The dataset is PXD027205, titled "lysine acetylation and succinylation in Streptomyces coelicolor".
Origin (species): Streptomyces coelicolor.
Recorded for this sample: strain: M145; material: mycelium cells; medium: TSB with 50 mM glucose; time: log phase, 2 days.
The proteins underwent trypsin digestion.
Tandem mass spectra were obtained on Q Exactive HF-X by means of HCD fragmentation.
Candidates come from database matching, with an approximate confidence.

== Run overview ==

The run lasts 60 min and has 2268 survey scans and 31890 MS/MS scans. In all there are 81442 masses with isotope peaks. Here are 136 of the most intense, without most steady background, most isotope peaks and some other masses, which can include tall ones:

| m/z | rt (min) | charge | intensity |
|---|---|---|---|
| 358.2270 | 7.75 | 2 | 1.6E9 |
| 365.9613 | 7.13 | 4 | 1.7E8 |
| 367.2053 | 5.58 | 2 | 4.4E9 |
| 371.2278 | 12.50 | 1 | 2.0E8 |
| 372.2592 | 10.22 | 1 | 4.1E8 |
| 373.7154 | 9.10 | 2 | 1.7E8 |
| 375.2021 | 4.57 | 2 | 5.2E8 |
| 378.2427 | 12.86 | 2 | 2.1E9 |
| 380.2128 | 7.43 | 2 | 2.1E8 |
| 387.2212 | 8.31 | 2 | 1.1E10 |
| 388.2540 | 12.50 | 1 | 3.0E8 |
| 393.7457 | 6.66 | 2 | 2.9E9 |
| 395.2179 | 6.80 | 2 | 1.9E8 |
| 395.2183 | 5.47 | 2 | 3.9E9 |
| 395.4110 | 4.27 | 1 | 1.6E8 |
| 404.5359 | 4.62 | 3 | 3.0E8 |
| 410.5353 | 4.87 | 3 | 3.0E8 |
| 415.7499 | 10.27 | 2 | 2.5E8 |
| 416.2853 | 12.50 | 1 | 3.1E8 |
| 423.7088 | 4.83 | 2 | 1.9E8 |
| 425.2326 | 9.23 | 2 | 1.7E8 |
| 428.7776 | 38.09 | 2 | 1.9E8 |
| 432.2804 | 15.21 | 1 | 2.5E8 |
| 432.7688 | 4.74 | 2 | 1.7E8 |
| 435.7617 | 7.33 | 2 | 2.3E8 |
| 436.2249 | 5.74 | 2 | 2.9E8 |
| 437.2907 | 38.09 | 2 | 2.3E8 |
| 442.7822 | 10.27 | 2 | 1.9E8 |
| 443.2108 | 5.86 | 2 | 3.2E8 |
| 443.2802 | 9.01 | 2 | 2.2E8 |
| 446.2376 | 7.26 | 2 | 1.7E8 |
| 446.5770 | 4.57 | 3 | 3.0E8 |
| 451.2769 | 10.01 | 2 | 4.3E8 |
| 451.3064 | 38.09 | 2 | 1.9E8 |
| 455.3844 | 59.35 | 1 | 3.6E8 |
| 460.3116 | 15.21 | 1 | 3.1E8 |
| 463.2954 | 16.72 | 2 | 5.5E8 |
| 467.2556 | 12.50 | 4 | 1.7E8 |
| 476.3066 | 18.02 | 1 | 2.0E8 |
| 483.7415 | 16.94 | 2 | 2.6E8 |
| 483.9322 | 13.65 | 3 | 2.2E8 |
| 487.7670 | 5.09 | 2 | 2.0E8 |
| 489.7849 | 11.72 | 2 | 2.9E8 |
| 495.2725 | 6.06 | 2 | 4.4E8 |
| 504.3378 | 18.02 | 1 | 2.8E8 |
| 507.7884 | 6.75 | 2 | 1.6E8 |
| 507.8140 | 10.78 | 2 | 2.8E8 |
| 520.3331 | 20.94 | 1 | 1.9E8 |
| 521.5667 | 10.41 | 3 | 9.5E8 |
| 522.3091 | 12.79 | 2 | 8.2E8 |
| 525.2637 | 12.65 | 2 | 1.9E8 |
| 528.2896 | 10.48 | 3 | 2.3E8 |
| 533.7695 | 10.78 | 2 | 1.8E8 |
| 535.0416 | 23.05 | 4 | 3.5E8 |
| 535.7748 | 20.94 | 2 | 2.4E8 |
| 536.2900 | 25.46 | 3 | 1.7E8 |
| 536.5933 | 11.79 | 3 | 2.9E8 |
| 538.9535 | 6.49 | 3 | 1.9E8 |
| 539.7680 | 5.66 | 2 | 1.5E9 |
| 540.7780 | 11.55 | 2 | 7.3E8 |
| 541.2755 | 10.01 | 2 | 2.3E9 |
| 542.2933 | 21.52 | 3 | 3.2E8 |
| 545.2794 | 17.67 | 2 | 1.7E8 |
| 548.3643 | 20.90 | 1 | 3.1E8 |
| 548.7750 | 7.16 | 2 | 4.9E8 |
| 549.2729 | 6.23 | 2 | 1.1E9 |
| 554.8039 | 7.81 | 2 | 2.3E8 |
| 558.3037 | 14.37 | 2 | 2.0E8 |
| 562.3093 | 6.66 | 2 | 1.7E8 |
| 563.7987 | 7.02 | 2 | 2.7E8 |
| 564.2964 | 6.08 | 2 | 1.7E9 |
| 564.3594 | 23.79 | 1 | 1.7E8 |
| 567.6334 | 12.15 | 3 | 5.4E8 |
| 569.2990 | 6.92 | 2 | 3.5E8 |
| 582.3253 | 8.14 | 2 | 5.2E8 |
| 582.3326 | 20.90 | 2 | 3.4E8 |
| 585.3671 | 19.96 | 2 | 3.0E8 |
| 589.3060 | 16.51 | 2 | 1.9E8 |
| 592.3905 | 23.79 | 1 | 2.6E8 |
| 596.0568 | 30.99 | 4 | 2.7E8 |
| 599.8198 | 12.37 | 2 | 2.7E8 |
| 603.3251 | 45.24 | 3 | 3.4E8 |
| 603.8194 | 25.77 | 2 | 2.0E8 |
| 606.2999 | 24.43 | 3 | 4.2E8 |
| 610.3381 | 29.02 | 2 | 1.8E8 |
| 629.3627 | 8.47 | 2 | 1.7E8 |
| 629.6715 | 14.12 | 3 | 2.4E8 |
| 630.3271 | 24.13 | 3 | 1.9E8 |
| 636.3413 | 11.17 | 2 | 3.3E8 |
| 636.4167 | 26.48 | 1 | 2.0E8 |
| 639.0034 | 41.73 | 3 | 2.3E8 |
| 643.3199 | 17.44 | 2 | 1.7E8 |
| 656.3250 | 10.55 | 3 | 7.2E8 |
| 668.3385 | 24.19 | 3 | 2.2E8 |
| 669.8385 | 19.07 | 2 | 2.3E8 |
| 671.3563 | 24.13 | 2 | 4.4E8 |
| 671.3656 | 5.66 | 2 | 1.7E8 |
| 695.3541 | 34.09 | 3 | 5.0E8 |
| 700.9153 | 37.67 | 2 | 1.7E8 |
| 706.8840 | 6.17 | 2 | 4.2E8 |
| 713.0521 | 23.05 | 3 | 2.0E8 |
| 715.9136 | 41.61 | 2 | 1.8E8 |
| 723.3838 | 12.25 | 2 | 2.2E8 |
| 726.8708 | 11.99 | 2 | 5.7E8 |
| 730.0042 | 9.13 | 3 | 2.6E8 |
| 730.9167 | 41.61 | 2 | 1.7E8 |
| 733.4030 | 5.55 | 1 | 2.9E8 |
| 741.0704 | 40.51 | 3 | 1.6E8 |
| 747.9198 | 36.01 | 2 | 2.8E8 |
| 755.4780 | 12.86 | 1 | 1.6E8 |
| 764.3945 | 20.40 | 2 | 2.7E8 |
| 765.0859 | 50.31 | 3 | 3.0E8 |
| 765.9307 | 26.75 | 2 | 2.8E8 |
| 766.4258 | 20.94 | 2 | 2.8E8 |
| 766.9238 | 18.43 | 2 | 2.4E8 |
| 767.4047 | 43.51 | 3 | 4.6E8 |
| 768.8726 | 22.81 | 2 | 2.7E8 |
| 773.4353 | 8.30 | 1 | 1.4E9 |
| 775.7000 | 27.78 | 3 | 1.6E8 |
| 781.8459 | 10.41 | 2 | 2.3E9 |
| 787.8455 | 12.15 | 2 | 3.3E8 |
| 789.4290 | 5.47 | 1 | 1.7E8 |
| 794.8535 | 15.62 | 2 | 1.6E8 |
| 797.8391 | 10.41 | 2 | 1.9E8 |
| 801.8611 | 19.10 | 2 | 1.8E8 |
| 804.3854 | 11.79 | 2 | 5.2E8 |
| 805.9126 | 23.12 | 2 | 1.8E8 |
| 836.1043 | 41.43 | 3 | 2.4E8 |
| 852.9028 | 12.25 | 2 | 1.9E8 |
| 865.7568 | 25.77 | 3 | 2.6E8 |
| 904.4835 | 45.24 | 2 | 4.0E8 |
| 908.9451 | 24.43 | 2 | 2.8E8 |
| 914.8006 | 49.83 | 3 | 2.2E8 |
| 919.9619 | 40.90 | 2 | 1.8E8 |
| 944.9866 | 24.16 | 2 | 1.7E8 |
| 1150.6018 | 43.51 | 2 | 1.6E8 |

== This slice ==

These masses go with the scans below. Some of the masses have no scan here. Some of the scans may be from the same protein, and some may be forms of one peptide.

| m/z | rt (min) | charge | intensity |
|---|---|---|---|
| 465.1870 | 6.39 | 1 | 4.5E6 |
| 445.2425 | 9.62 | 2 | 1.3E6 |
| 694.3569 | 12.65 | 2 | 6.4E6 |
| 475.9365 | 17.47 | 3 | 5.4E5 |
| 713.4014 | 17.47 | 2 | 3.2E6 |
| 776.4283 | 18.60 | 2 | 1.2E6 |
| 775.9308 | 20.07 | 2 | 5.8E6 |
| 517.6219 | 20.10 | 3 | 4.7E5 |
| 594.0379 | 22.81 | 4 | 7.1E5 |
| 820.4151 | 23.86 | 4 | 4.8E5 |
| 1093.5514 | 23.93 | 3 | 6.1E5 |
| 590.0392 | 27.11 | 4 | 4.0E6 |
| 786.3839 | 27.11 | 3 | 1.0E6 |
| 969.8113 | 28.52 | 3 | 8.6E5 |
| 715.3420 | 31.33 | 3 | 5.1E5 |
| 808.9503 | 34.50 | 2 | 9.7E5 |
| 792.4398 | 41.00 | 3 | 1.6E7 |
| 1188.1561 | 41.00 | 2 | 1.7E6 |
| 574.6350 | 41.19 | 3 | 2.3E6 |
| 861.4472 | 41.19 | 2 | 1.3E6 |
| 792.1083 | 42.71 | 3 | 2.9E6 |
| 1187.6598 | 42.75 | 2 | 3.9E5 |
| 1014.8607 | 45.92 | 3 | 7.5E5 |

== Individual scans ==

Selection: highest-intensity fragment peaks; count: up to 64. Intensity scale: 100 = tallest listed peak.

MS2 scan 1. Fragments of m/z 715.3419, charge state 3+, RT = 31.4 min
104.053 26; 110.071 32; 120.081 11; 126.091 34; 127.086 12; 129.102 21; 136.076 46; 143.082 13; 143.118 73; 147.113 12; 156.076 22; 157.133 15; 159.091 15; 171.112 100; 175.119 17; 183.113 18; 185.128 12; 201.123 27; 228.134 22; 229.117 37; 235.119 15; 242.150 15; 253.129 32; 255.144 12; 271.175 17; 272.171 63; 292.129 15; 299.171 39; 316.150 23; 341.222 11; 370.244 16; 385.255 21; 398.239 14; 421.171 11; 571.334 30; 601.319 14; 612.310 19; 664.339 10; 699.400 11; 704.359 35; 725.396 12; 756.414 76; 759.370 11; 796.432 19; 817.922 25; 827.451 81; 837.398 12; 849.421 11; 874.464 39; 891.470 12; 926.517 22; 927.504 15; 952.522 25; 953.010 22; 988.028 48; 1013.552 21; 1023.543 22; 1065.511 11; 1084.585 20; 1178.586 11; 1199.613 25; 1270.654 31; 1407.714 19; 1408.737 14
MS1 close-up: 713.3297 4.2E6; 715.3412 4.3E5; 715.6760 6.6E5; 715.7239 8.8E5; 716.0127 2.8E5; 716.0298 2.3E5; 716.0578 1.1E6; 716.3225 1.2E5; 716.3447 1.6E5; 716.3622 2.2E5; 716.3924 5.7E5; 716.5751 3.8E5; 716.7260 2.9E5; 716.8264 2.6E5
Best match: LDSMYQEVILDHYK(ac)NPH
Conf.: 90%
Explained peaks: [(156.076, "y1"), (253.129, "y2"), (837.398, "y6"), (1065.511, "y8"), (1178.586, "y9"), (849.421, "y13^2"), (229.117, "b2"), (316.150, "b3"), (235.119, "y2-H2O"), (759.370, "y12-NH3^2"), (201.123, "a2"), (104.053, "Imm-M"), (110.071, "Imm-H"), (126.091, "Imm-K(ac)-NH3"), (136.076, "Imm-Y"), (143.118, "Imm-K(ac)")]

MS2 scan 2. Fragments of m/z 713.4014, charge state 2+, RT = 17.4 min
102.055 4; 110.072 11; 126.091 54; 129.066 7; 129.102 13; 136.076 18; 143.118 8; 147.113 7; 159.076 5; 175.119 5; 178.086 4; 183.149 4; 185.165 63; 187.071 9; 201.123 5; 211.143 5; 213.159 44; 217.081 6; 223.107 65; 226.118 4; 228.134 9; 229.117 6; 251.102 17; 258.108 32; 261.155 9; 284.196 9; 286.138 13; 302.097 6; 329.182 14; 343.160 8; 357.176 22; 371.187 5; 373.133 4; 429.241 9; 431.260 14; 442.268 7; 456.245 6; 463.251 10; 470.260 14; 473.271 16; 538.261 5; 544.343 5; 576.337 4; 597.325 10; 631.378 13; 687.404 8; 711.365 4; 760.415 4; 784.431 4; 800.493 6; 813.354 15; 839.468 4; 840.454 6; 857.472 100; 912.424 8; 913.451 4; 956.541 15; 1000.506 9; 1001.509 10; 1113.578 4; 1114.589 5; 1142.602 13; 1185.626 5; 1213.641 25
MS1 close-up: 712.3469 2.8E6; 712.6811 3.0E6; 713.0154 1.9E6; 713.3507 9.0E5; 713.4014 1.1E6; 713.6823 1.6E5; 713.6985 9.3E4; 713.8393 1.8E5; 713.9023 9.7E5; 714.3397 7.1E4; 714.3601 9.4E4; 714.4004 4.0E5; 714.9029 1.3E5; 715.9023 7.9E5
Best match: IVAGEVPNTLK(ac)DK
Conf.: 90%
Explained peaks: [(147.113, "y1"), (760.415, "y6"), (857.472, "y7"), (429.241, "y7^2"), (956.541, "y8"), (1142.602, "y10"), (1213.641, "y11"), (213.159, "b2"), (284.196, "b3"), (470.260, "b5"), (129.102, "y1-H2O"), (839.468, "y7-H2O"), (185.165, "a2"), (442.268, "a5"), (228.134, "internal VAG"), (258.108, "internal AGE"), (286.138, "internal GEV"), (329.182, "internal NTL"), (357.176, "internal VAGE"), (711.365, "internal PNTLK(ac)D"), (102.055, "Imm-E"), (126.091, "Imm-K(ac)-NH3"), (143.118, "Imm-K(ac)")]

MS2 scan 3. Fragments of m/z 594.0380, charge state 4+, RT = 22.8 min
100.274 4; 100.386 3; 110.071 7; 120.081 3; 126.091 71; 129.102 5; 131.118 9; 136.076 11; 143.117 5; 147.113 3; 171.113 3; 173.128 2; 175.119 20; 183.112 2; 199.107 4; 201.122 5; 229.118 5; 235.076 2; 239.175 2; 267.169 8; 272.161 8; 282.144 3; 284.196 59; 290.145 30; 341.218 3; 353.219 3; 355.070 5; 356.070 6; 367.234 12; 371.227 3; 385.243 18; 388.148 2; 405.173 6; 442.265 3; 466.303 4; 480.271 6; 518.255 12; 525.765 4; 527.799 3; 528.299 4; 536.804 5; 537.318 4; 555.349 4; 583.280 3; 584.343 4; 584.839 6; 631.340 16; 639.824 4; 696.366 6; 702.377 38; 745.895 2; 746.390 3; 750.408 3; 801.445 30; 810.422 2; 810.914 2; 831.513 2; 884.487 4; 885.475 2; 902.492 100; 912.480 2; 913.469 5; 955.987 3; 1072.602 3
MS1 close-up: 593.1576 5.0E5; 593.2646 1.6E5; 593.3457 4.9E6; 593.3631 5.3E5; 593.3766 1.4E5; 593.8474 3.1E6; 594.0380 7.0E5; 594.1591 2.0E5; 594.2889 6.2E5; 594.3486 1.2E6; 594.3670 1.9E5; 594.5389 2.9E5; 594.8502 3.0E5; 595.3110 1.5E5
Best match: LDSM(ox)YQEVILDHYK(ac)NPHGR
Conf.: 90%
Explained peaks: [(175.119, "y1"), (750.408, "y6"), (913.469, "y7"), (525.765, "y8^2"), (583.280, "y9^2"), (639.824, "y10^2"), (696.366, "y11^2"), (745.895, "y12^2"), (810.422, "y13^2"), (955.987, "y15^2"), (229.118, "b2"), (201.122, "a2"), (110.071, "Imm-H"), (126.091, "Imm-K(ac)-NH3"), (136.076, "Imm-Y"), (143.117, "Imm-K(ac)")]

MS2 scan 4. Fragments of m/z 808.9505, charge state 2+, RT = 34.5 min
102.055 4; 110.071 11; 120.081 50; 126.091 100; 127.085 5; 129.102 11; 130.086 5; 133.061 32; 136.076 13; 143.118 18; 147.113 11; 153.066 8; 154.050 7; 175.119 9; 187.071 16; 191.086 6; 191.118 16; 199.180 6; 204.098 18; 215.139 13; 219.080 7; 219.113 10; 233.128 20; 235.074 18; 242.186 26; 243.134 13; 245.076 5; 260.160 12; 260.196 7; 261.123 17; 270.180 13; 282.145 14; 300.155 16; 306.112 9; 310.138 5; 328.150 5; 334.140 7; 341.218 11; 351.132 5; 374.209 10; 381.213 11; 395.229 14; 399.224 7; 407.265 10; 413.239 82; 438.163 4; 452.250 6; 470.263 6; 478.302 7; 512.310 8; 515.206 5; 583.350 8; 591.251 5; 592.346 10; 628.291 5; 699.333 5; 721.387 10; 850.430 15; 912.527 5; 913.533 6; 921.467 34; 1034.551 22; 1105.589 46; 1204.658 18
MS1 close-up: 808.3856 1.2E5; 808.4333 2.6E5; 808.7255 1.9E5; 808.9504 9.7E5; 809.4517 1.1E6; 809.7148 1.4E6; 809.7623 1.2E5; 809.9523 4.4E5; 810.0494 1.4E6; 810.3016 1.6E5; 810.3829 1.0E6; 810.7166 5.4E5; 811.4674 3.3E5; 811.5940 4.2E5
Best match: IEK(ac)VALAEENAFLK
Conf.: 99%
Explained peaks: [(147.113, "y1"), (260.196, "y2"), (407.265, "y3"), (478.302, "y4"), (592.346, "y5"), (721.387, "y6"), (850.430, "y7"), (921.467, "y8"), (1034.551, "y9"), (1105.589, "y10"), (1204.658, "y11"), (243.134, "b2"), (413.239, "b3"), (512.310, "b4"), (583.350, "b5"), (129.102, "y1-H2O"), (130.086, "y1-NH3"), (242.186, "y2-H2O"), (395.229, "b3-H2O"), (215.139, "a2"), (191.118, "internal AF-CO"), (219.113, "internal AF"), (270.180, "internal K(ac)V"), (282.145, "internal EK(ac)-H2O"), (300.155, "internal EK(ac)"), (341.218, "internal K(ac)VA"), (381.213, "internal EK(ac)V-H2O"), (399.224, "internal EK(ac)V"), (470.263, "internal EK(ac)VA"), (102.055, "Imm-E"), (120.081, "Imm-F"), (126.091, "Imm-K(ac)-NH3"), (143.118, "Imm-K(ac)")]

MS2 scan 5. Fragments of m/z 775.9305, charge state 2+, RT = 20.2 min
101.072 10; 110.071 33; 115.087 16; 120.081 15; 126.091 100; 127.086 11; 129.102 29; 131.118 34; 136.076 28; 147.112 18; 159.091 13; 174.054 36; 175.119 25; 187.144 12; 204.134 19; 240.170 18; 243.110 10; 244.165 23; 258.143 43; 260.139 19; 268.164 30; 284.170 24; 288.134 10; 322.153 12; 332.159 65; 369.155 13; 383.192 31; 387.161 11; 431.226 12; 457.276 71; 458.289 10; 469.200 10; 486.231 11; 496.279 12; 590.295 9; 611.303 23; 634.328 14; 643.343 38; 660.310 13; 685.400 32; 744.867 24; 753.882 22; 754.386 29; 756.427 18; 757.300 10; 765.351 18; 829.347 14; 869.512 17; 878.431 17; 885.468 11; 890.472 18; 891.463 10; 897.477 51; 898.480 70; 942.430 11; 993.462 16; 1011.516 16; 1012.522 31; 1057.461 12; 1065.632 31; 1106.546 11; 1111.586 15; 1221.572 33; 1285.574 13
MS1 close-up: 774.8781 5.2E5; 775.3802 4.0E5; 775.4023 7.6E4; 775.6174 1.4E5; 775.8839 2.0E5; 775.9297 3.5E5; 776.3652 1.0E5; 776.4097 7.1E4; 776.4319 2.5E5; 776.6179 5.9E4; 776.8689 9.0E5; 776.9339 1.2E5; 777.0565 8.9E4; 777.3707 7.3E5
Best match: SK(ac)NNPVLIGEPGVGK
Conf.: 99%
Explained peaks: [(147.112, "y1"), (204.134, "y2"), (457.276, "y5"), (643.343, "y7"), (756.427, "y8"), (869.512, "y9"), (1065.632, "y11"), (258.143, "b2"), (486.231, "b4"), (129.102, "y1-H2O"), (469.200, "b4-NH3"), (126.091, "Imm-K(ac)-NH3")]

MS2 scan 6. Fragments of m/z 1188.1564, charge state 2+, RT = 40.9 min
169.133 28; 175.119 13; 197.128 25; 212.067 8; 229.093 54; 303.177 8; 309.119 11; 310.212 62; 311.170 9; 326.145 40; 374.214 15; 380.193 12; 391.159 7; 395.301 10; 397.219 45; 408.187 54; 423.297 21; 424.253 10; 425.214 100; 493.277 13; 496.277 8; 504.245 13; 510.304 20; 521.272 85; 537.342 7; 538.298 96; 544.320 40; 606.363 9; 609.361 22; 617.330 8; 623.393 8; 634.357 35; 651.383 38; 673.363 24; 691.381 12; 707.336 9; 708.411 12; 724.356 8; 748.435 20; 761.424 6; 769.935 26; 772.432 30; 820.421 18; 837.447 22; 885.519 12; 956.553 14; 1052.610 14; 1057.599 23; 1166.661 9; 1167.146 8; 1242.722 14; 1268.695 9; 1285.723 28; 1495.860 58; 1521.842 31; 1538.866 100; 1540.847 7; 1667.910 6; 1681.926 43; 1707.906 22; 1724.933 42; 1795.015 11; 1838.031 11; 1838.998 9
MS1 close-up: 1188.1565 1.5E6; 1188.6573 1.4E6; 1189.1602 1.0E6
Best match: NNPVLIGEPGVGK(carb)TAIVEGLAQR
Conf.: 90%
Explained peaks: [(175.119, "y1"), (303.177, "y2"), (374.214, "y3"), (544.320, "y5"), (673.363, "y6"), (772.432, "y7"), (885.519, "y8"), (956.553, "y9"), (1057.599, "y10"), (1285.723, "y12"), (1538.866, "y15"), (769.935, "y15^2"), (1667.910, "y16"), (1724.933, "y17"), (229.093, "b2"), (326.145, "b3"), (425.214, "b4"), (538.298, "b5"), (651.383, "b6"), (708.411, "b7"), (837.447, "b8"), (1268.695, "y12-NH3"), (1521.842, "y15-NH3"), (761.424, "y15-NH3^2"), (1707.906, "y17-NH3"), (212.067, "b2-NH3"), (309.119, "b3-NH3"), (408.187, "b4-NH3"), (521.272, "b5-NH3"), (634.357, "b6-NH3"), (691.381, "b7-NH3"), (820.421, "b8-NH3"), (397.219, "a4"), (510.304, "a5"), (169.133, "internal PV-CO"), (197.128, "internal PV"), (310.212, "internal PVL"), (311.170, "internal NPV"), (423.297, "internal PVLI"), (424.253, "internal NPVL"), (609.361, "internal PVLIGE")]

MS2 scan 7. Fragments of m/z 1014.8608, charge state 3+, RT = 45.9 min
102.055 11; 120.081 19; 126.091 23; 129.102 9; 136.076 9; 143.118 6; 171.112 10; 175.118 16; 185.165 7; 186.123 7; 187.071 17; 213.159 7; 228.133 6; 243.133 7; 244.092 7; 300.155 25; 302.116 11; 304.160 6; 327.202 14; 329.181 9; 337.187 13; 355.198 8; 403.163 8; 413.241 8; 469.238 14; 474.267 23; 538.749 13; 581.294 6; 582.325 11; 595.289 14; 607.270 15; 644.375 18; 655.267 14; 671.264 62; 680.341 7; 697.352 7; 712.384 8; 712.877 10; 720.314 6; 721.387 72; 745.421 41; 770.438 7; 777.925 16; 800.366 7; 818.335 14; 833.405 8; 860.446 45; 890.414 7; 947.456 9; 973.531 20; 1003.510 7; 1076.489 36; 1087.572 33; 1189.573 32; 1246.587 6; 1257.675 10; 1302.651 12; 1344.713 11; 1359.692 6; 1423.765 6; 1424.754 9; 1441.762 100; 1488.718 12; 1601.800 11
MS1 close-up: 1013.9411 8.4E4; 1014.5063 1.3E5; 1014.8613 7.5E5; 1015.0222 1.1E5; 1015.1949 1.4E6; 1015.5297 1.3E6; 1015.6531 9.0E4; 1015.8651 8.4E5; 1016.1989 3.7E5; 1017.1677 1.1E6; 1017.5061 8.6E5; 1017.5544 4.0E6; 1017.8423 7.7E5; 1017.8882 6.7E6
Best match: GEGIGKEEFEILGELPSK(ac)NIDTGLGLER
Conf.: 99%
Explained peaks: [(175.118, "y1"), (304.160, "y2"), (474.267, "y4"), (644.375, "y6"), (745.421, "y7"), (860.446, "y8"), (973.531, "y9"), (1087.572, "y10"), (1257.675, "y11"), (1344.713, "y12"), (1441.762, "y13"), (721.387, "y13^2"), (777.925, "y14^2"), (187.071, "b2"), (244.092, "b3"), (947.456, "b9"), (1076.489, "b10"), (538.749, "b10^2"), (1189.573, "b11"), (595.289, "b11^2"), (1302.651, "b12"), (1359.692, "b13"), (680.341, "b13^2"), (1488.718, "b14"), (1601.800, "b15"), (1423.765, "y13-H2O"), (712.384, "y13-H2O^2"), (712.877, "y13-NH3^2"), (171.112, "internal GI"), (186.123, "internal GK"), (228.133, "internal NI"), (243.133, "internal EI"), (300.155, "internal EGI"), (329.181, "internal TGLG"), (337.187, "internal PSK(ac)-H2O"), (355.198, "internal PSK(ac)"), (413.241, "internal EILG"), (469.238, "internal PSK(ac)N"), (582.325, "internal PSK(ac)NI"), (697.352, "internal PSK(ac)NID"), (102.055, "Imm-E"), (120.081, "Imm-F"), (126.091, "Imm-K(ac)-NH3"), (143.118, "Imm-K(ac)")]

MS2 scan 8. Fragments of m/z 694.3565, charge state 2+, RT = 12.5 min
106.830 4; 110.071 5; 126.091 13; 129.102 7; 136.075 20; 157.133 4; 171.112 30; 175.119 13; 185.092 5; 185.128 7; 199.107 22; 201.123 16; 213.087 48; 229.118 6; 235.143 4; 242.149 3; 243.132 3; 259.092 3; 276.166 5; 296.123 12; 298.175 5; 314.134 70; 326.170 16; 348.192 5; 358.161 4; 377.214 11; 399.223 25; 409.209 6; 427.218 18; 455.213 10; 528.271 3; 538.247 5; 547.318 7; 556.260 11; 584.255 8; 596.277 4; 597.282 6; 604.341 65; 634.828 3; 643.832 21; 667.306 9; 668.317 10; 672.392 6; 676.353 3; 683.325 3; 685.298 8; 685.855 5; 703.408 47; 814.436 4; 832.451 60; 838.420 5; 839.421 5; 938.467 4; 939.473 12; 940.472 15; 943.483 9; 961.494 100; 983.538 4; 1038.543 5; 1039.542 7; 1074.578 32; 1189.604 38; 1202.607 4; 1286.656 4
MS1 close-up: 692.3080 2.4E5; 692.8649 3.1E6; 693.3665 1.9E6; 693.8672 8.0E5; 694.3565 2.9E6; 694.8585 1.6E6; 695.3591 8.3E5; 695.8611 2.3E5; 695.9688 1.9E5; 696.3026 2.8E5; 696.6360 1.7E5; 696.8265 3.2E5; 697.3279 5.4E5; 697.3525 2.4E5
Best match: TPDIEEVGK(ac)TTR
Conf.: 99%
Explained peaks: [(175.119, "y1"), (276.166, "y2"), (377.214, "y3"), (547.318, "y4"), (604.341, "y5"), (703.408, "y6"), (832.451, "y7"), (961.494, "y8"), (1074.578, "y9"), (1189.604, "y10"), (1286.656, "y11"), (643.832, "y11^2"), (199.107, "b2"), (314.134, "b3"), (427.218, "b4"), (556.260, "b5"), (685.298, "b6"), (814.436, "y7-H2O"), (943.483, "y8-H2O"), (634.828, "y11-H2O^2"), (296.123, "b3-H2O"), (409.209, "b4-H2O"), (538.247, "b5-H2O"), (171.112, "a2"), (399.223, "a4"), (185.092, "internal PD-CO"), (201.123, "internal DI-CO"), (213.087, "internal PD"), (229.118, "internal DI"), (243.132, "internal IE"), (259.092, "internal EE"), (326.170, "internal PDI"), (358.161, "internal DIE"), (455.213, "internal PDIE"), (584.255, "internal PDIEE"), (683.325, "internal PDIEEV"), (126.091, "Imm-K(ac)-NH3")]

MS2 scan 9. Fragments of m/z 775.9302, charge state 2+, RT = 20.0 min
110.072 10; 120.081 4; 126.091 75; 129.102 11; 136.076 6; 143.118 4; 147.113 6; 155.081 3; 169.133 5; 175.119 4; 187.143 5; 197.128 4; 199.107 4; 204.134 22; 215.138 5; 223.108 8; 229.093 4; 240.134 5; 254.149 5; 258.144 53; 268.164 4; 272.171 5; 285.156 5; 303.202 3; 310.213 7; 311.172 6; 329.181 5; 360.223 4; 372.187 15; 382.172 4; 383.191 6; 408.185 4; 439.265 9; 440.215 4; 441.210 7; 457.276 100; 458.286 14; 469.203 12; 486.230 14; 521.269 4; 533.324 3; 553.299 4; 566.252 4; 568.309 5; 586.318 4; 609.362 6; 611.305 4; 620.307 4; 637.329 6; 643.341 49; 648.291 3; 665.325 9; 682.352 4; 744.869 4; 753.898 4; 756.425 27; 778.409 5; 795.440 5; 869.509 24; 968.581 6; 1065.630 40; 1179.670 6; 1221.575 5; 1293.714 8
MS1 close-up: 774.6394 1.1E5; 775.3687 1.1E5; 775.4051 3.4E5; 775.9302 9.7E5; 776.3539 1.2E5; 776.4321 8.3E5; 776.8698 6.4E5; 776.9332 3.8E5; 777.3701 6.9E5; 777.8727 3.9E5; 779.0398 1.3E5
Same precursor as scan 5 and at about the same time. The peaks in common include that scan's b4, y1, y2, y5, y7, y8, y9 and y11.
Best match: SK(ac)NNPVLIGEPGVGK
Conf.: 99%
Explained peaks: [(147.113, "y1"), (204.134, "y2"), (303.202, "y3"), (360.223, "y4"), (457.276, "y5"), (586.318, "y6"), (643.341, "y7"), (756.425, "y8"), (869.509, "y9"), (968.581, "y10"), (1065.630, "y11"), (533.324, "y11^2"), (1179.670, "y12"), (1293.714, "y13"), (258.144, "b2"), (372.187, "b3"), (486.230, "b4"), (682.352, "b6"), (795.440, "b7"), (129.102, "y1-H2O"), (568.309, "y6-H2O"), (240.134, "b2-H2O"), (469.203, "b4-NH3"), (566.252, "b5-NH3"), (665.325, "b6-NH3"), (778.409, "b7-NH3"), (155.081, "internal PG"), (169.133, "internal PV-CO"), (197.128, "internal PV"), (229.093, "internal NN"), (254.149, "internal PGV"), (285.156, "internal K(ac)N"), (310.213, "internal PVL"), (311.172, "internal NPV"), (383.191, "internal EPGV"), (609.362, "internal PVLIGE"), (126.091, "Imm-K(ac)-NH3"), (143.118, "Imm-K(ac)")]

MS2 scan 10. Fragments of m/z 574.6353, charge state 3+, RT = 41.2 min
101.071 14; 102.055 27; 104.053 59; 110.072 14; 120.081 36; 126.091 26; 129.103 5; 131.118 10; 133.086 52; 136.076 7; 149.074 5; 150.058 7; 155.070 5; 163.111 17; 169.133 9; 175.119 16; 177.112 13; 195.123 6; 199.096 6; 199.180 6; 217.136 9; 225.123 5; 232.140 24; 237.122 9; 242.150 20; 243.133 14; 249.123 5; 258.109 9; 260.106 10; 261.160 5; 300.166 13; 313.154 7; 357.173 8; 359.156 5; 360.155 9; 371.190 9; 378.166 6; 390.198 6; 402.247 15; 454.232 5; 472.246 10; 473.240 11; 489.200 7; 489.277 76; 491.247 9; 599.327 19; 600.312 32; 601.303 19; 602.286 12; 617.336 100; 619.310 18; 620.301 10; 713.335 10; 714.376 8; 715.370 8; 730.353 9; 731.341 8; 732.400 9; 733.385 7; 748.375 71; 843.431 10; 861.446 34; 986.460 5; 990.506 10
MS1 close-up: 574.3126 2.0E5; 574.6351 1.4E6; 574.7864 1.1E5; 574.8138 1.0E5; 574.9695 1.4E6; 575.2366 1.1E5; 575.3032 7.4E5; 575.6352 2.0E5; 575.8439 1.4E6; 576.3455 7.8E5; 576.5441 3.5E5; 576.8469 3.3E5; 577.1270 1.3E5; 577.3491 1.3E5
Best match: IQETFLELMQSK(ac)GR
Conf.: 99%
Explained peaks: [(175.119, "y1"), (232.140, "y2"), (402.247, "y3"), (489.277, "y4"), (617.336, "y5"), (748.375, "y6"), (990.506, "y8"), (242.150, "b2"), (371.190, "b3"), (472.246, "b4"), (619.310, "b5"), (732.400, "b6"), (861.446, "b7"), (599.327, "y5-H2O"), (600.312, "y5-NH3"), (300.166, "y5-H2O^2"), (731.341, "y6-NH3"), (225.123, "b2-NH3"), (454.232, "b4-H2O"), (601.303, "b5-H2O"), (602.286, "b5-NH3"), (714.376, "b6-H2O"), (715.370, "b6-NH3"), (843.431, "b7-H2O"), (243.133, "internal LE"), (249.123, "internal TF"), (258.109, "internal QE"), (260.106, "internal MQ"), (261.160, "internal FL"), (359.156, "internal QET"), (360.155, "internal ETF-H2O"), (378.166, "internal ETF"), (491.247, "internal ETFL"), (101.071, "Imm-Q"), (102.055, "Imm-E"), (104.053, "Imm-M"), (120.081, "Imm-F"), (126.091, "Imm-K(ac)-NH3")]

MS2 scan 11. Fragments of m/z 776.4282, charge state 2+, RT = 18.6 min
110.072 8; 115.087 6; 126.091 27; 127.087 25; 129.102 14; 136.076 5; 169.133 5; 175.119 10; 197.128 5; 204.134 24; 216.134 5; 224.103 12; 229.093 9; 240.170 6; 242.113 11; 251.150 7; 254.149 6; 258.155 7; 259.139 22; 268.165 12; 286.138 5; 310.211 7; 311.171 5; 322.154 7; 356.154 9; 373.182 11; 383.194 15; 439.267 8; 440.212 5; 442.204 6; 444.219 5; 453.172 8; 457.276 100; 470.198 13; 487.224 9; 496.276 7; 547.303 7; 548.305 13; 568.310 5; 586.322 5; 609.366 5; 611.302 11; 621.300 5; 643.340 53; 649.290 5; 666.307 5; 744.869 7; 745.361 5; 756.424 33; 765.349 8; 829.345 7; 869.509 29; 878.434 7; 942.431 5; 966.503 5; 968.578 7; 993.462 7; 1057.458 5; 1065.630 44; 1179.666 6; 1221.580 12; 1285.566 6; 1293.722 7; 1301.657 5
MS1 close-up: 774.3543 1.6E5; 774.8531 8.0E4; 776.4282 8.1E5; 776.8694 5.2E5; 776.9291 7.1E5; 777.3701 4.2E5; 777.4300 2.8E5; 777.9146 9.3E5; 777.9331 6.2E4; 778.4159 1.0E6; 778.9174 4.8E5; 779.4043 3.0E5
Relative to scan 5, this peptide measures about 1.00 Da heavier. Recurring here: that scan's y2, y5, y7, y8, y9 and y11. Moved by the same mass: scan 5's b2 to 259.139, b4 to 487.224.
Best match: SK(carb)NNPVLIGEPGVGK
Conf.: 90%
Explained peaks: [(204.134, "y2"), (457.276, "y5"), (586.322, "y6"), (643.340, "y7"), (756.424, "y8"), (869.509, "y9"), (968.578, "y10"), (1065.630, "y11"), (1179.666, "y12"), (1293.722, "y13"), (259.139, "b2"), (373.182, "b3"), (487.224, "b4"), (129.102, "y1-H2O"), (568.310, "y6-H2O"), (242.113, "b2-NH3"), (356.154, "b3-NH3"), (470.198, "b4-NH3"), (169.133, "internal PV-CO"), (197.128, "internal PV"), (229.093, "internal NN"), (254.149, "internal PGV"), (310.211, "internal PVL"), (311.171, "internal NPV"), (383.194, "internal EPGV")]

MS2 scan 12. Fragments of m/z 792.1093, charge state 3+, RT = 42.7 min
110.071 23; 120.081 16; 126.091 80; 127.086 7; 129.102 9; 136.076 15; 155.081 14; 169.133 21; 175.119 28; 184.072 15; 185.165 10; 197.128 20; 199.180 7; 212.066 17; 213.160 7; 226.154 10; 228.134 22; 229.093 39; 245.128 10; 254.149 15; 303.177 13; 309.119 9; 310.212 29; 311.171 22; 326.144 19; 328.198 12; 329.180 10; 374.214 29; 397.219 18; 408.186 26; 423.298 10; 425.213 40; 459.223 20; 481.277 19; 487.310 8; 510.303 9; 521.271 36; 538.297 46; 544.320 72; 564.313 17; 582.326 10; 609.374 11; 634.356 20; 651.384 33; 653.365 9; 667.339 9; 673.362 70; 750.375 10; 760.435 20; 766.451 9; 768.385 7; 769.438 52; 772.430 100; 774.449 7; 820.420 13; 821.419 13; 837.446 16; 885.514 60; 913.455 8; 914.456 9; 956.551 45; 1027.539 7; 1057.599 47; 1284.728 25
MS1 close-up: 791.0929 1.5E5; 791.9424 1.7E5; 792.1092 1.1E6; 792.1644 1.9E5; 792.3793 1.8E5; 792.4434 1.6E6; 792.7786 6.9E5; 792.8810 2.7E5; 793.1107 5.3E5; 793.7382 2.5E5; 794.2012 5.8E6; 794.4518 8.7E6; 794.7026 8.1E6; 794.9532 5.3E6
Relative to scan 6, the neutral mass is about 0.99 Da lighter. Recurring here: that scan's y2, y3, y5, y6, y7, y8, y9 and y10. Shifted by that mass, divided by the ion's charge: scan 6's y12 to 1284.728, y15^2 to 769.438.
Best match: NNPVLIGEPGVGK(ac)TAIVEGLAQR
Conf.: 99%
Explained peaks: [(175.119, "y1"), (303.177, "y2"), (374.214, "y3"), (544.320, "y5"), (673.362, "y6"), (772.430, "y7"), (885.514, "y8"), (956.551, "y9"), (1057.599, "y10"), (1284.728, "y12"), (769.438, "y15^2"), (229.093, "b2"), (326.144, "b3"), (425.213, "b4"), (538.297, "b5"), (651.384, "b6"), (837.446, "b8"), (760.435, "y15-H2O^2"), (212.066, "b2-NH3"), (309.119, "b3-NH3"), (408.186, "b4-NH3"), (521.271, "b5-NH3"), (634.356, "b6-NH3"), (820.420, "b8-NH3"), (397.219, "a4"), (510.303, "a5"), (127.086, "internal PG-CO"), (155.081, "internal PG"), (169.133, "internal PV-CO"), (185.165, "internal VL-CO"), (197.128, "internal PV"), (213.160, "internal VL"), (228.134, "internal GK(ac)"), (254.149, "internal PGV"), (310.212, "internal PVL"), (311.171, "internal NPV"), (329.180, "internal GK(ac)T"), (423.298, "internal PVLI"), (481.277, "internal PGVGK(ac)"), (582.326, "internal PGVGK(ac)T"), (126.091, "Imm-K(ac)-NH3"), (821.419, "b8-NH3 iso1")]

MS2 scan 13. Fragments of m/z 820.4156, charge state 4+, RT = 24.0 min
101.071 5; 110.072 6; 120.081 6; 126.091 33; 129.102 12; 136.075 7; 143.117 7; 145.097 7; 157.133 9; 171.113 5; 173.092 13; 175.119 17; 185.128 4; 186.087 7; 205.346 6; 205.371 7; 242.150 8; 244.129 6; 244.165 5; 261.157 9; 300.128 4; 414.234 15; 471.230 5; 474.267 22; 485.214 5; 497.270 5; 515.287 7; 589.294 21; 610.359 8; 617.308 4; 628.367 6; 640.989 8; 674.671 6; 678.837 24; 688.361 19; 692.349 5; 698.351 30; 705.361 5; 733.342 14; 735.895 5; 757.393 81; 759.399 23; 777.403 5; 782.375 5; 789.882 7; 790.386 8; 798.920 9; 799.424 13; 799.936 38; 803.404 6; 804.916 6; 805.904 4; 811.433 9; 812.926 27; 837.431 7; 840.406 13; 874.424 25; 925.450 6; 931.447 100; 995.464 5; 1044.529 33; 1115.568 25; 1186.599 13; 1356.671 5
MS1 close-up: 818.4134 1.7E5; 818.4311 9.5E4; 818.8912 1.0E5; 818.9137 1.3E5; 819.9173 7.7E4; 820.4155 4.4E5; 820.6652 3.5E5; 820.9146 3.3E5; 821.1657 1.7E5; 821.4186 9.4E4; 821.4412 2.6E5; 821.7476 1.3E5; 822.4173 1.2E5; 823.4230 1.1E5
Best match: TAAK(ac)TLGGGGGGKPDVAQGGGQNAAAIGDAVDAVER
Conf.: 99%
Explained peaks: [(175.119, "y1"), (474.267, "y4"), (589.294, "y5"), (688.361, "y6"), (759.399, "y7"), (874.424, "y8"), (931.447, "y9"), (1044.529, "y10"), (1115.568, "y11"), (1186.599, "y12"), (173.092, "b2"), (244.129, "b3"), (414.234, "b4"), (515.287, "b5"), (628.367, "b6"), (799.424, "b9"), (804.916, "b18^2"), (674.671, "b23^3"), (698.351, "b24^3"), (497.270, "b5-H2O"), (610.359, "b6-H2O"), (145.097, "a2"), (157.133, "internal AI-CO"), (171.113, "internal LG"), (185.128, "internal AI"), (186.087, "internal QG"), (242.150, "internal AK(ac)"), (300.128, "internal GQN"), (101.071, "Imm-Q"), (126.091, "Imm-K(ac)-NH3"), (143.117, "Imm-K(ac)")]

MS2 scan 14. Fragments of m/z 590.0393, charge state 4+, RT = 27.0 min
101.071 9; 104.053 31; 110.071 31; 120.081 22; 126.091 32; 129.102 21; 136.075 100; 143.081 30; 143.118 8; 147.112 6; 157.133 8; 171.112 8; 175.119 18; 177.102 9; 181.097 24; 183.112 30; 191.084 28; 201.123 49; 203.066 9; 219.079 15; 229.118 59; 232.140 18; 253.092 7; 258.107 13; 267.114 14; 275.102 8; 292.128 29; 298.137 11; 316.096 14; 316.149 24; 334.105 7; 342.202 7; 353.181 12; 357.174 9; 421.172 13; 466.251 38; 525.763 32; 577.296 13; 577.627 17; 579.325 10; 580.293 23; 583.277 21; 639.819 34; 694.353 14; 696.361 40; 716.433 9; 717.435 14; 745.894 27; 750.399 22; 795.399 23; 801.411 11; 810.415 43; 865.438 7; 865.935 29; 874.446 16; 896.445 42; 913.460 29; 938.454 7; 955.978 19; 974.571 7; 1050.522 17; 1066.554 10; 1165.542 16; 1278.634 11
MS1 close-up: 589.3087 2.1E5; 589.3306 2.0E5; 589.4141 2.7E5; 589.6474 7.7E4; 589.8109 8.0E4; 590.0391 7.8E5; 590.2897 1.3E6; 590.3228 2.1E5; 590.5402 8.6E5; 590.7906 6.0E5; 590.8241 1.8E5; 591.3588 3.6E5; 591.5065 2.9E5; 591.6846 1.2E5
Against scan 3, the neutral mass is about 15.99 Da lighter. Shared peaks include that scan's y7, y8^2, y9^2, y10^2, y11^2, y12^2, y13^2 and y15^2.
Best match: LDSMYQEVILDHYK(ac)NPHGR
Conf.: 99%
Explained peaks: [(175.119, "y1"), (232.140, "y2"), (466.251, "y4"), (580.293, "y5"), (750.399, "y6"), (913.460, "y7"), (1050.522, "y8"), (525.763, "y8^2"), (1165.542, "y9"), (583.277, "y9^2"), (1278.634, "y10"), (639.819, "y10^2"), (696.361, "y11^2"), (745.894, "y12^2"), (810.415, "y13^2"), (874.446, "y14^2"), (955.978, "y15^2"), (229.118, "b2"), (316.149, "b3"), (801.411, "y13-H2O^2"), (865.438, "y14-H2O^2"), (865.935, "y14-NH3^2"), (298.137, "b3-H2O"), (201.123, "a2"), (191.084, "internal SM-CO"), (203.066, "internal DS"), (219.079, "internal SM"), (253.092, "internal DH"), (258.107, "internal QE"), (292.128, "internal YQ"), (316.096, "internal DSM-H2O"), (334.105, "internal DSM"), (342.202, "internal EVI"), (357.174, "internal QEV"), (421.172, "internal YQE"), (101.071, "Imm-Q"), (104.053, "Imm-M"), (110.071, "Imm-H"), (126.091, "Imm-K(ac)-NH3"), (136.075, "Imm-Y"), (143.118, "Imm-K(ac)")]

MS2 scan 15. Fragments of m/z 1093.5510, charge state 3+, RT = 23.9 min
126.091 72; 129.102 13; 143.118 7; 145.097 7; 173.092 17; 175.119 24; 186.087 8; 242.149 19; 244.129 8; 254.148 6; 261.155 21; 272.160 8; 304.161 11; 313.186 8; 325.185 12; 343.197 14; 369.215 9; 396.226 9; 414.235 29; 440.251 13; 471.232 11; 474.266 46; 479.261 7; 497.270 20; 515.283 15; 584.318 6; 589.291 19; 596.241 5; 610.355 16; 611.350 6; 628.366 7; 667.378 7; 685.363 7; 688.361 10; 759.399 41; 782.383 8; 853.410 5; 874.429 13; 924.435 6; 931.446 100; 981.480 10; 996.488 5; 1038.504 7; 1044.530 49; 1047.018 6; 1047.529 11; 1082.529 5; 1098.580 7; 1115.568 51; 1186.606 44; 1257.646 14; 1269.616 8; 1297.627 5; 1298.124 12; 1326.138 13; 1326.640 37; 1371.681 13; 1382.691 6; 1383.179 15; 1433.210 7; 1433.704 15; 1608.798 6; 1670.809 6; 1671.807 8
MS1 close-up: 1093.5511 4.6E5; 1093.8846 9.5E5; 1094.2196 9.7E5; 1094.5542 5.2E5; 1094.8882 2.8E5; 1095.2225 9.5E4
The same neutral mass as scan 13, at another charge and at about the same time. Recurring here: scan 13's y5, y6, y7, y8, y9, y10, y11 and y12.
Best match: TAAK(ac)TLGGGGGGKPDVAQGGGQNAAAIGDAVDAVER
Conf.: 99%
Explained peaks: [(175.119, "y1"), (304.161, "y2"), (474.266, "y4"), (589.291, "y5"), (688.361, "y6"), (759.399, "y7"), (874.429, "y8"), (931.446, "y9"), (1044.530, "y10"), (1115.568, "y11"), (1186.606, "y12"), (1257.646, "y13"), (1371.681, "y14"), (1670.809, "y18"), (1297.627, "y29^2"), (1326.138, "y30^2"), (1382.691, "y31^2"), (1433.210, "y32^2"), (173.092, "b2"), (244.129, "b3"), (414.235, "b4"), (515.283, "b5"), (628.366, "b6"), (343.197, "b7^2"), (1098.580, "b13"), (1047.018, "b24^2"), (1082.529, "b25^2"), (396.226, "b4-H2O"), (497.270, "b5-H2O"), (610.355, "b6-H2O"), (667.378, "b7-H2O"), (1038.504, "b24-NH3^2"), (145.097, "a2"), (186.087, "internal QG"), (242.149, "internal AK(ac)"), (254.148, "internal K(ac)T-H2O"), (272.160, "internal K(ac)T"), (313.186, "internal AAK(ac)"), (440.251, "internal KPDV"), (126.091, "Imm-K(ac)-NH3"), (143.118, "Imm-K(ac)"), (1047.529, "b24^2 iso1"), (1298.124, "y29^2 iso1"), (1326.640, "y30^2 iso1"), (1433.704, "y32^2 iso1"), (1671.807, "y18 iso1")]

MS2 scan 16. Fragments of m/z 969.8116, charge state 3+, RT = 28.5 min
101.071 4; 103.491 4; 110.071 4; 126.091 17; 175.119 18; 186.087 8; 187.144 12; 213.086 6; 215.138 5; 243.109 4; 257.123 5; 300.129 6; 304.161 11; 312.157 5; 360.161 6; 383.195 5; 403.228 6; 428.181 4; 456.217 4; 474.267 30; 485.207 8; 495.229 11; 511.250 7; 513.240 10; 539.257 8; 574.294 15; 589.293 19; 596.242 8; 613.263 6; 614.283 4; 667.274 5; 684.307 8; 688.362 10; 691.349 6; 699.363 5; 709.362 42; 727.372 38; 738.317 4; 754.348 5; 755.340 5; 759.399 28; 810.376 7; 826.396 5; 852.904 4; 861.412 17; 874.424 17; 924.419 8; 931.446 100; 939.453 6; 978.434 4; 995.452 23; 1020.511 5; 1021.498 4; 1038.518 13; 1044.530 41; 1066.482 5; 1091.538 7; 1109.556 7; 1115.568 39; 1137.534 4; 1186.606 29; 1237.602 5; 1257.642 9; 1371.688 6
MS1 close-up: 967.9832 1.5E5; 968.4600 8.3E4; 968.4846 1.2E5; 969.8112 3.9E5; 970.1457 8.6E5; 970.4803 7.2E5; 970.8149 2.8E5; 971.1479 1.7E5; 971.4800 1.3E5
Compared with scan 15, the neutral mass is about 371.22 Da lighter. Recurring here: scan 15's y7, y8, y9, y10, y11, y12, y13 and y14. Moved by the same mass, divided by the ion's charge: scan 15's b13 to 727.372 (b9 here), b24^2 to 861.412 (b20^2 here).
Best match: TLGGGGGGK(ac)PDVAQGGGQNAAAIGDAVDAVER
Conf.: 99%
Explained peaks: [(175.119, "y1"), (304.161, "y2"), (403.228, "y3"), (474.267, "y4"), (589.293, "y5"), (688.362, "y6"), (759.399, "y7"), (874.424, "y8"), (931.446, "y9"), (1044.530, "y10"), (1115.568, "y11"), (1186.606, "y12"), (1257.642, "y13"), (1371.688, "y14"), (215.138, "b2"), (727.372, "b9"), (939.453, "b11"), (1038.518, "b12"), (1109.556, "b13"), (861.412, "b20^2"), (539.257, "b8-H2O"), (709.362, "b9-H2O"), (1020.511, "b12-H2O"), (1021.498, "b12-NH3"), (511.250, "b12-NH3^2"), (1091.538, "b13-H2O"), (852.904, "b20-NH3^2"), (187.144, "a2"), (186.087, "internal QG"), (213.086, "internal PD"), (243.109, "internal QN"), (257.123, "internal AQG"), (300.129, "internal GQN"), (312.157, "internal PDV"), (383.195, "internal K(ac)PD"), (101.071, "Imm-Q"), (126.091, "Imm-K(ac)-NH3")]

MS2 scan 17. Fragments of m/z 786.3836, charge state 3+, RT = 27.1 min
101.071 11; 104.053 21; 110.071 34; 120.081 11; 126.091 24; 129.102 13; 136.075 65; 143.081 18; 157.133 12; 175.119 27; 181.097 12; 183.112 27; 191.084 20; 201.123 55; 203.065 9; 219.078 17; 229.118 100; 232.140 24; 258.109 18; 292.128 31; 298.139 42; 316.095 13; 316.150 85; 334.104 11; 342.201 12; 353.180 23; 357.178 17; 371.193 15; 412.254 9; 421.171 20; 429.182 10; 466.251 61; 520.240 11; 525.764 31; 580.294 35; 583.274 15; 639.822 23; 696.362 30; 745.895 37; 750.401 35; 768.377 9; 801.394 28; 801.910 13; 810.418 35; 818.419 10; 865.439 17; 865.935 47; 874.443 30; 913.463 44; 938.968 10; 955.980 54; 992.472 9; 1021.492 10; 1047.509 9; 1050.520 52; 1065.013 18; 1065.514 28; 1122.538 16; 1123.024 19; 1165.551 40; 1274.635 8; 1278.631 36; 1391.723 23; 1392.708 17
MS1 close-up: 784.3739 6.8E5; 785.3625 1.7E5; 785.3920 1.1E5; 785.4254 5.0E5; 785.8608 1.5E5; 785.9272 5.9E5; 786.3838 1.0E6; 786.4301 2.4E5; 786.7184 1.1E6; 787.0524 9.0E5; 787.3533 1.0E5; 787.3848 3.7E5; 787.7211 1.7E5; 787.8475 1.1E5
The same neutral mass as scan 14, in a different charge state and at about the same time. Shared peaks include that scan's y9^2, y10, y10^2, y11^2, y12^2, y13^2, y14^2 and y15^2.
Best match: LDSMYQEVILDHYK(ac)NPHGR
Conf.: 99%
Explained peaks: [(175.119, "y1"), (232.140, "y2"), (466.251, "y4"), (580.294, "y5"), (750.401, "y6"), (913.463, "y7"), (1050.520, "y8"), (525.764, "y8^2"), (1165.551, "y9"), (583.274, "y9^2"), (1278.631, "y10"), (639.822, "y10^2"), (1391.723, "y11"), (696.362, "y11^2"), (745.895, "y12^2"), (810.418, "y13^2"), (874.443, "y14^2"), (955.980, "y15^2"), (1021.492, "y16^2"), (1065.013, "y17^2"), (229.118, "b2"), (316.150, "b3"), (801.910, "y13-NH3^2"), (865.439, "y14-H2O^2"), (865.935, "y14-NH3^2"), (298.139, "b3-H2O"), (429.182, "b4-H2O"), (201.123, "a2"), (191.084, "internal SM-CO"), (203.065, "internal DS"), (219.078, "internal SM"), (258.109, "internal QE"), (292.128, "internal YQ"), (316.095, "internal DSM-H2O"), (334.104, "internal DSM"), (342.201, "internal EVI"), (357.178, "internal QEV"), (421.171, "internal YQE"), (520.240, "internal YQEV"), (101.071, "Imm-Q"), (104.053, "Imm-M"), (110.071, "Imm-H"), (126.091, "Imm-K(ac)-NH3"), (136.075, "Imm-Y"), (1065.514, "y17^2 iso1")]

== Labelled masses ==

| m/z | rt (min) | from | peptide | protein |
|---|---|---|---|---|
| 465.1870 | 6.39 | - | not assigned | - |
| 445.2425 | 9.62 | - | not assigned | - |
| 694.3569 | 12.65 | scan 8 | TPDIEEVGK(ac)TTR | alaS |
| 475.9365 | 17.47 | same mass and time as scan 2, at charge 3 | IVAGEVPNTLK(ac)DK | Chaperone (Q93IZ7) |
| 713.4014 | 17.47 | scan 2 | IVAGEVPNTLK(ac)DK | Chaperone (Q93IZ7) |
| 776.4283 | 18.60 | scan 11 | SK(carb)NNPVLIGEPGVGK | Chaperone (Q93IZ7) |
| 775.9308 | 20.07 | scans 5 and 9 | SK(ac)NNPVLIGEPGVGK | Chaperone (Q93IZ7) |
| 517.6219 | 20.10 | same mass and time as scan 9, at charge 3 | SK(ac)NNPVLIGEPGVGK | Chaperone (Q93IZ7) |
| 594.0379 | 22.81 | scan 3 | LDSM(ox)YQEVILDHYK(ac)NPHGR | NIF system FeS cluster assembly NifU N-terminal domain-containing protein (Q9XAD6) |
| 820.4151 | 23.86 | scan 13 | TAAK(ac)TLGGGGGGKPDVAQGGGQNAAAIGDAVDAVER | alaS |
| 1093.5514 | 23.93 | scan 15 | TAAK(ac)TLGGGGGGKPDVAQGGGQNAAAIGDAVDAVER | alaS |
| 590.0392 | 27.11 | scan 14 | LDSMYQEVILDHYK(ac)NPHGR | NIF system FeS cluster assembly NifU N-terminal domain-containing protein (Q9XAD6) |
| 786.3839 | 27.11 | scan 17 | LDSMYQEVILDHYK(ac)NPHGR | NIF system FeS cluster assembly NifU N-terminal domain-containing protein (Q9XAD6) |
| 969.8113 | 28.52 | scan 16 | TLGGGGGGK(ac)PDVAQGGGQNAAAIGDAVDAVER | alaS |
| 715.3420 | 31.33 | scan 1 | LDSMYQEVILDHYK(ac)NPH | NIF system FeS cluster assembly NifU N-terminal domain-containing protein (Q9XAD6) |
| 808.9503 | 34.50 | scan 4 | IEK(ac)VALAEENAFLK | alaS |
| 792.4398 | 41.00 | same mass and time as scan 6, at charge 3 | NNPVLIGEPGVGK(carb)TAIVEGLAQR | Chaperone (Q93IZ7) |
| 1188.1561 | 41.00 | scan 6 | NNPVLIGEPGVGK(carb)TAIVEGLAQR | Chaperone (Q93IZ7) |
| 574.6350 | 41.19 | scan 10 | IQETFLELMQSK(ac)GR | NIF system FeS cluster assembly NifU N-terminal domain-containing protein (Q9XAD6) |
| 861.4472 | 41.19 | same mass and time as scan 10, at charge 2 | IQETFLELMQSK(ac)GR | NIF system FeS cluster assembly NifU N-terminal domain-containing protein (Q9XAD6) |
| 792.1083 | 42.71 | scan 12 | NNPVLIGEPGVGK(ac)TAIVEGLAQR | Chaperone (Q93IZ7) |
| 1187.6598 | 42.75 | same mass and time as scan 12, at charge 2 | NNPVLIGEPGVGK(ac)TAIVEGLAQR | Chaperone (Q93IZ7) |
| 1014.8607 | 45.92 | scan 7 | GEGIGKEEFEILGELPSK(ac)NIDTGLGLER | alaS |

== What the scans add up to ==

- Scans 1, 3, 10, 14 and 17: 3 peptides of NIF system FeS cluster assembly NifU N-terminal domain-containing protein (SCO1920, Q9XAD6). These scans cover residues 3-21 and 87-100 of its 156 residues.
- Scans 2, 5, 6, 9, 11 and 12: 3 peptides of Chaperone (SCO7523, Q93IZ7). These scans cover residues 231-268 of its 837 residues.
- Scans 4, 7, 8, 13, 15 and 16: 5 peptides of Alanine--tRNA ligase (alaS, Q9KXP9). These scans cover residues 68-79, 209-236, 353-366 and 848-883 of its 890 residues.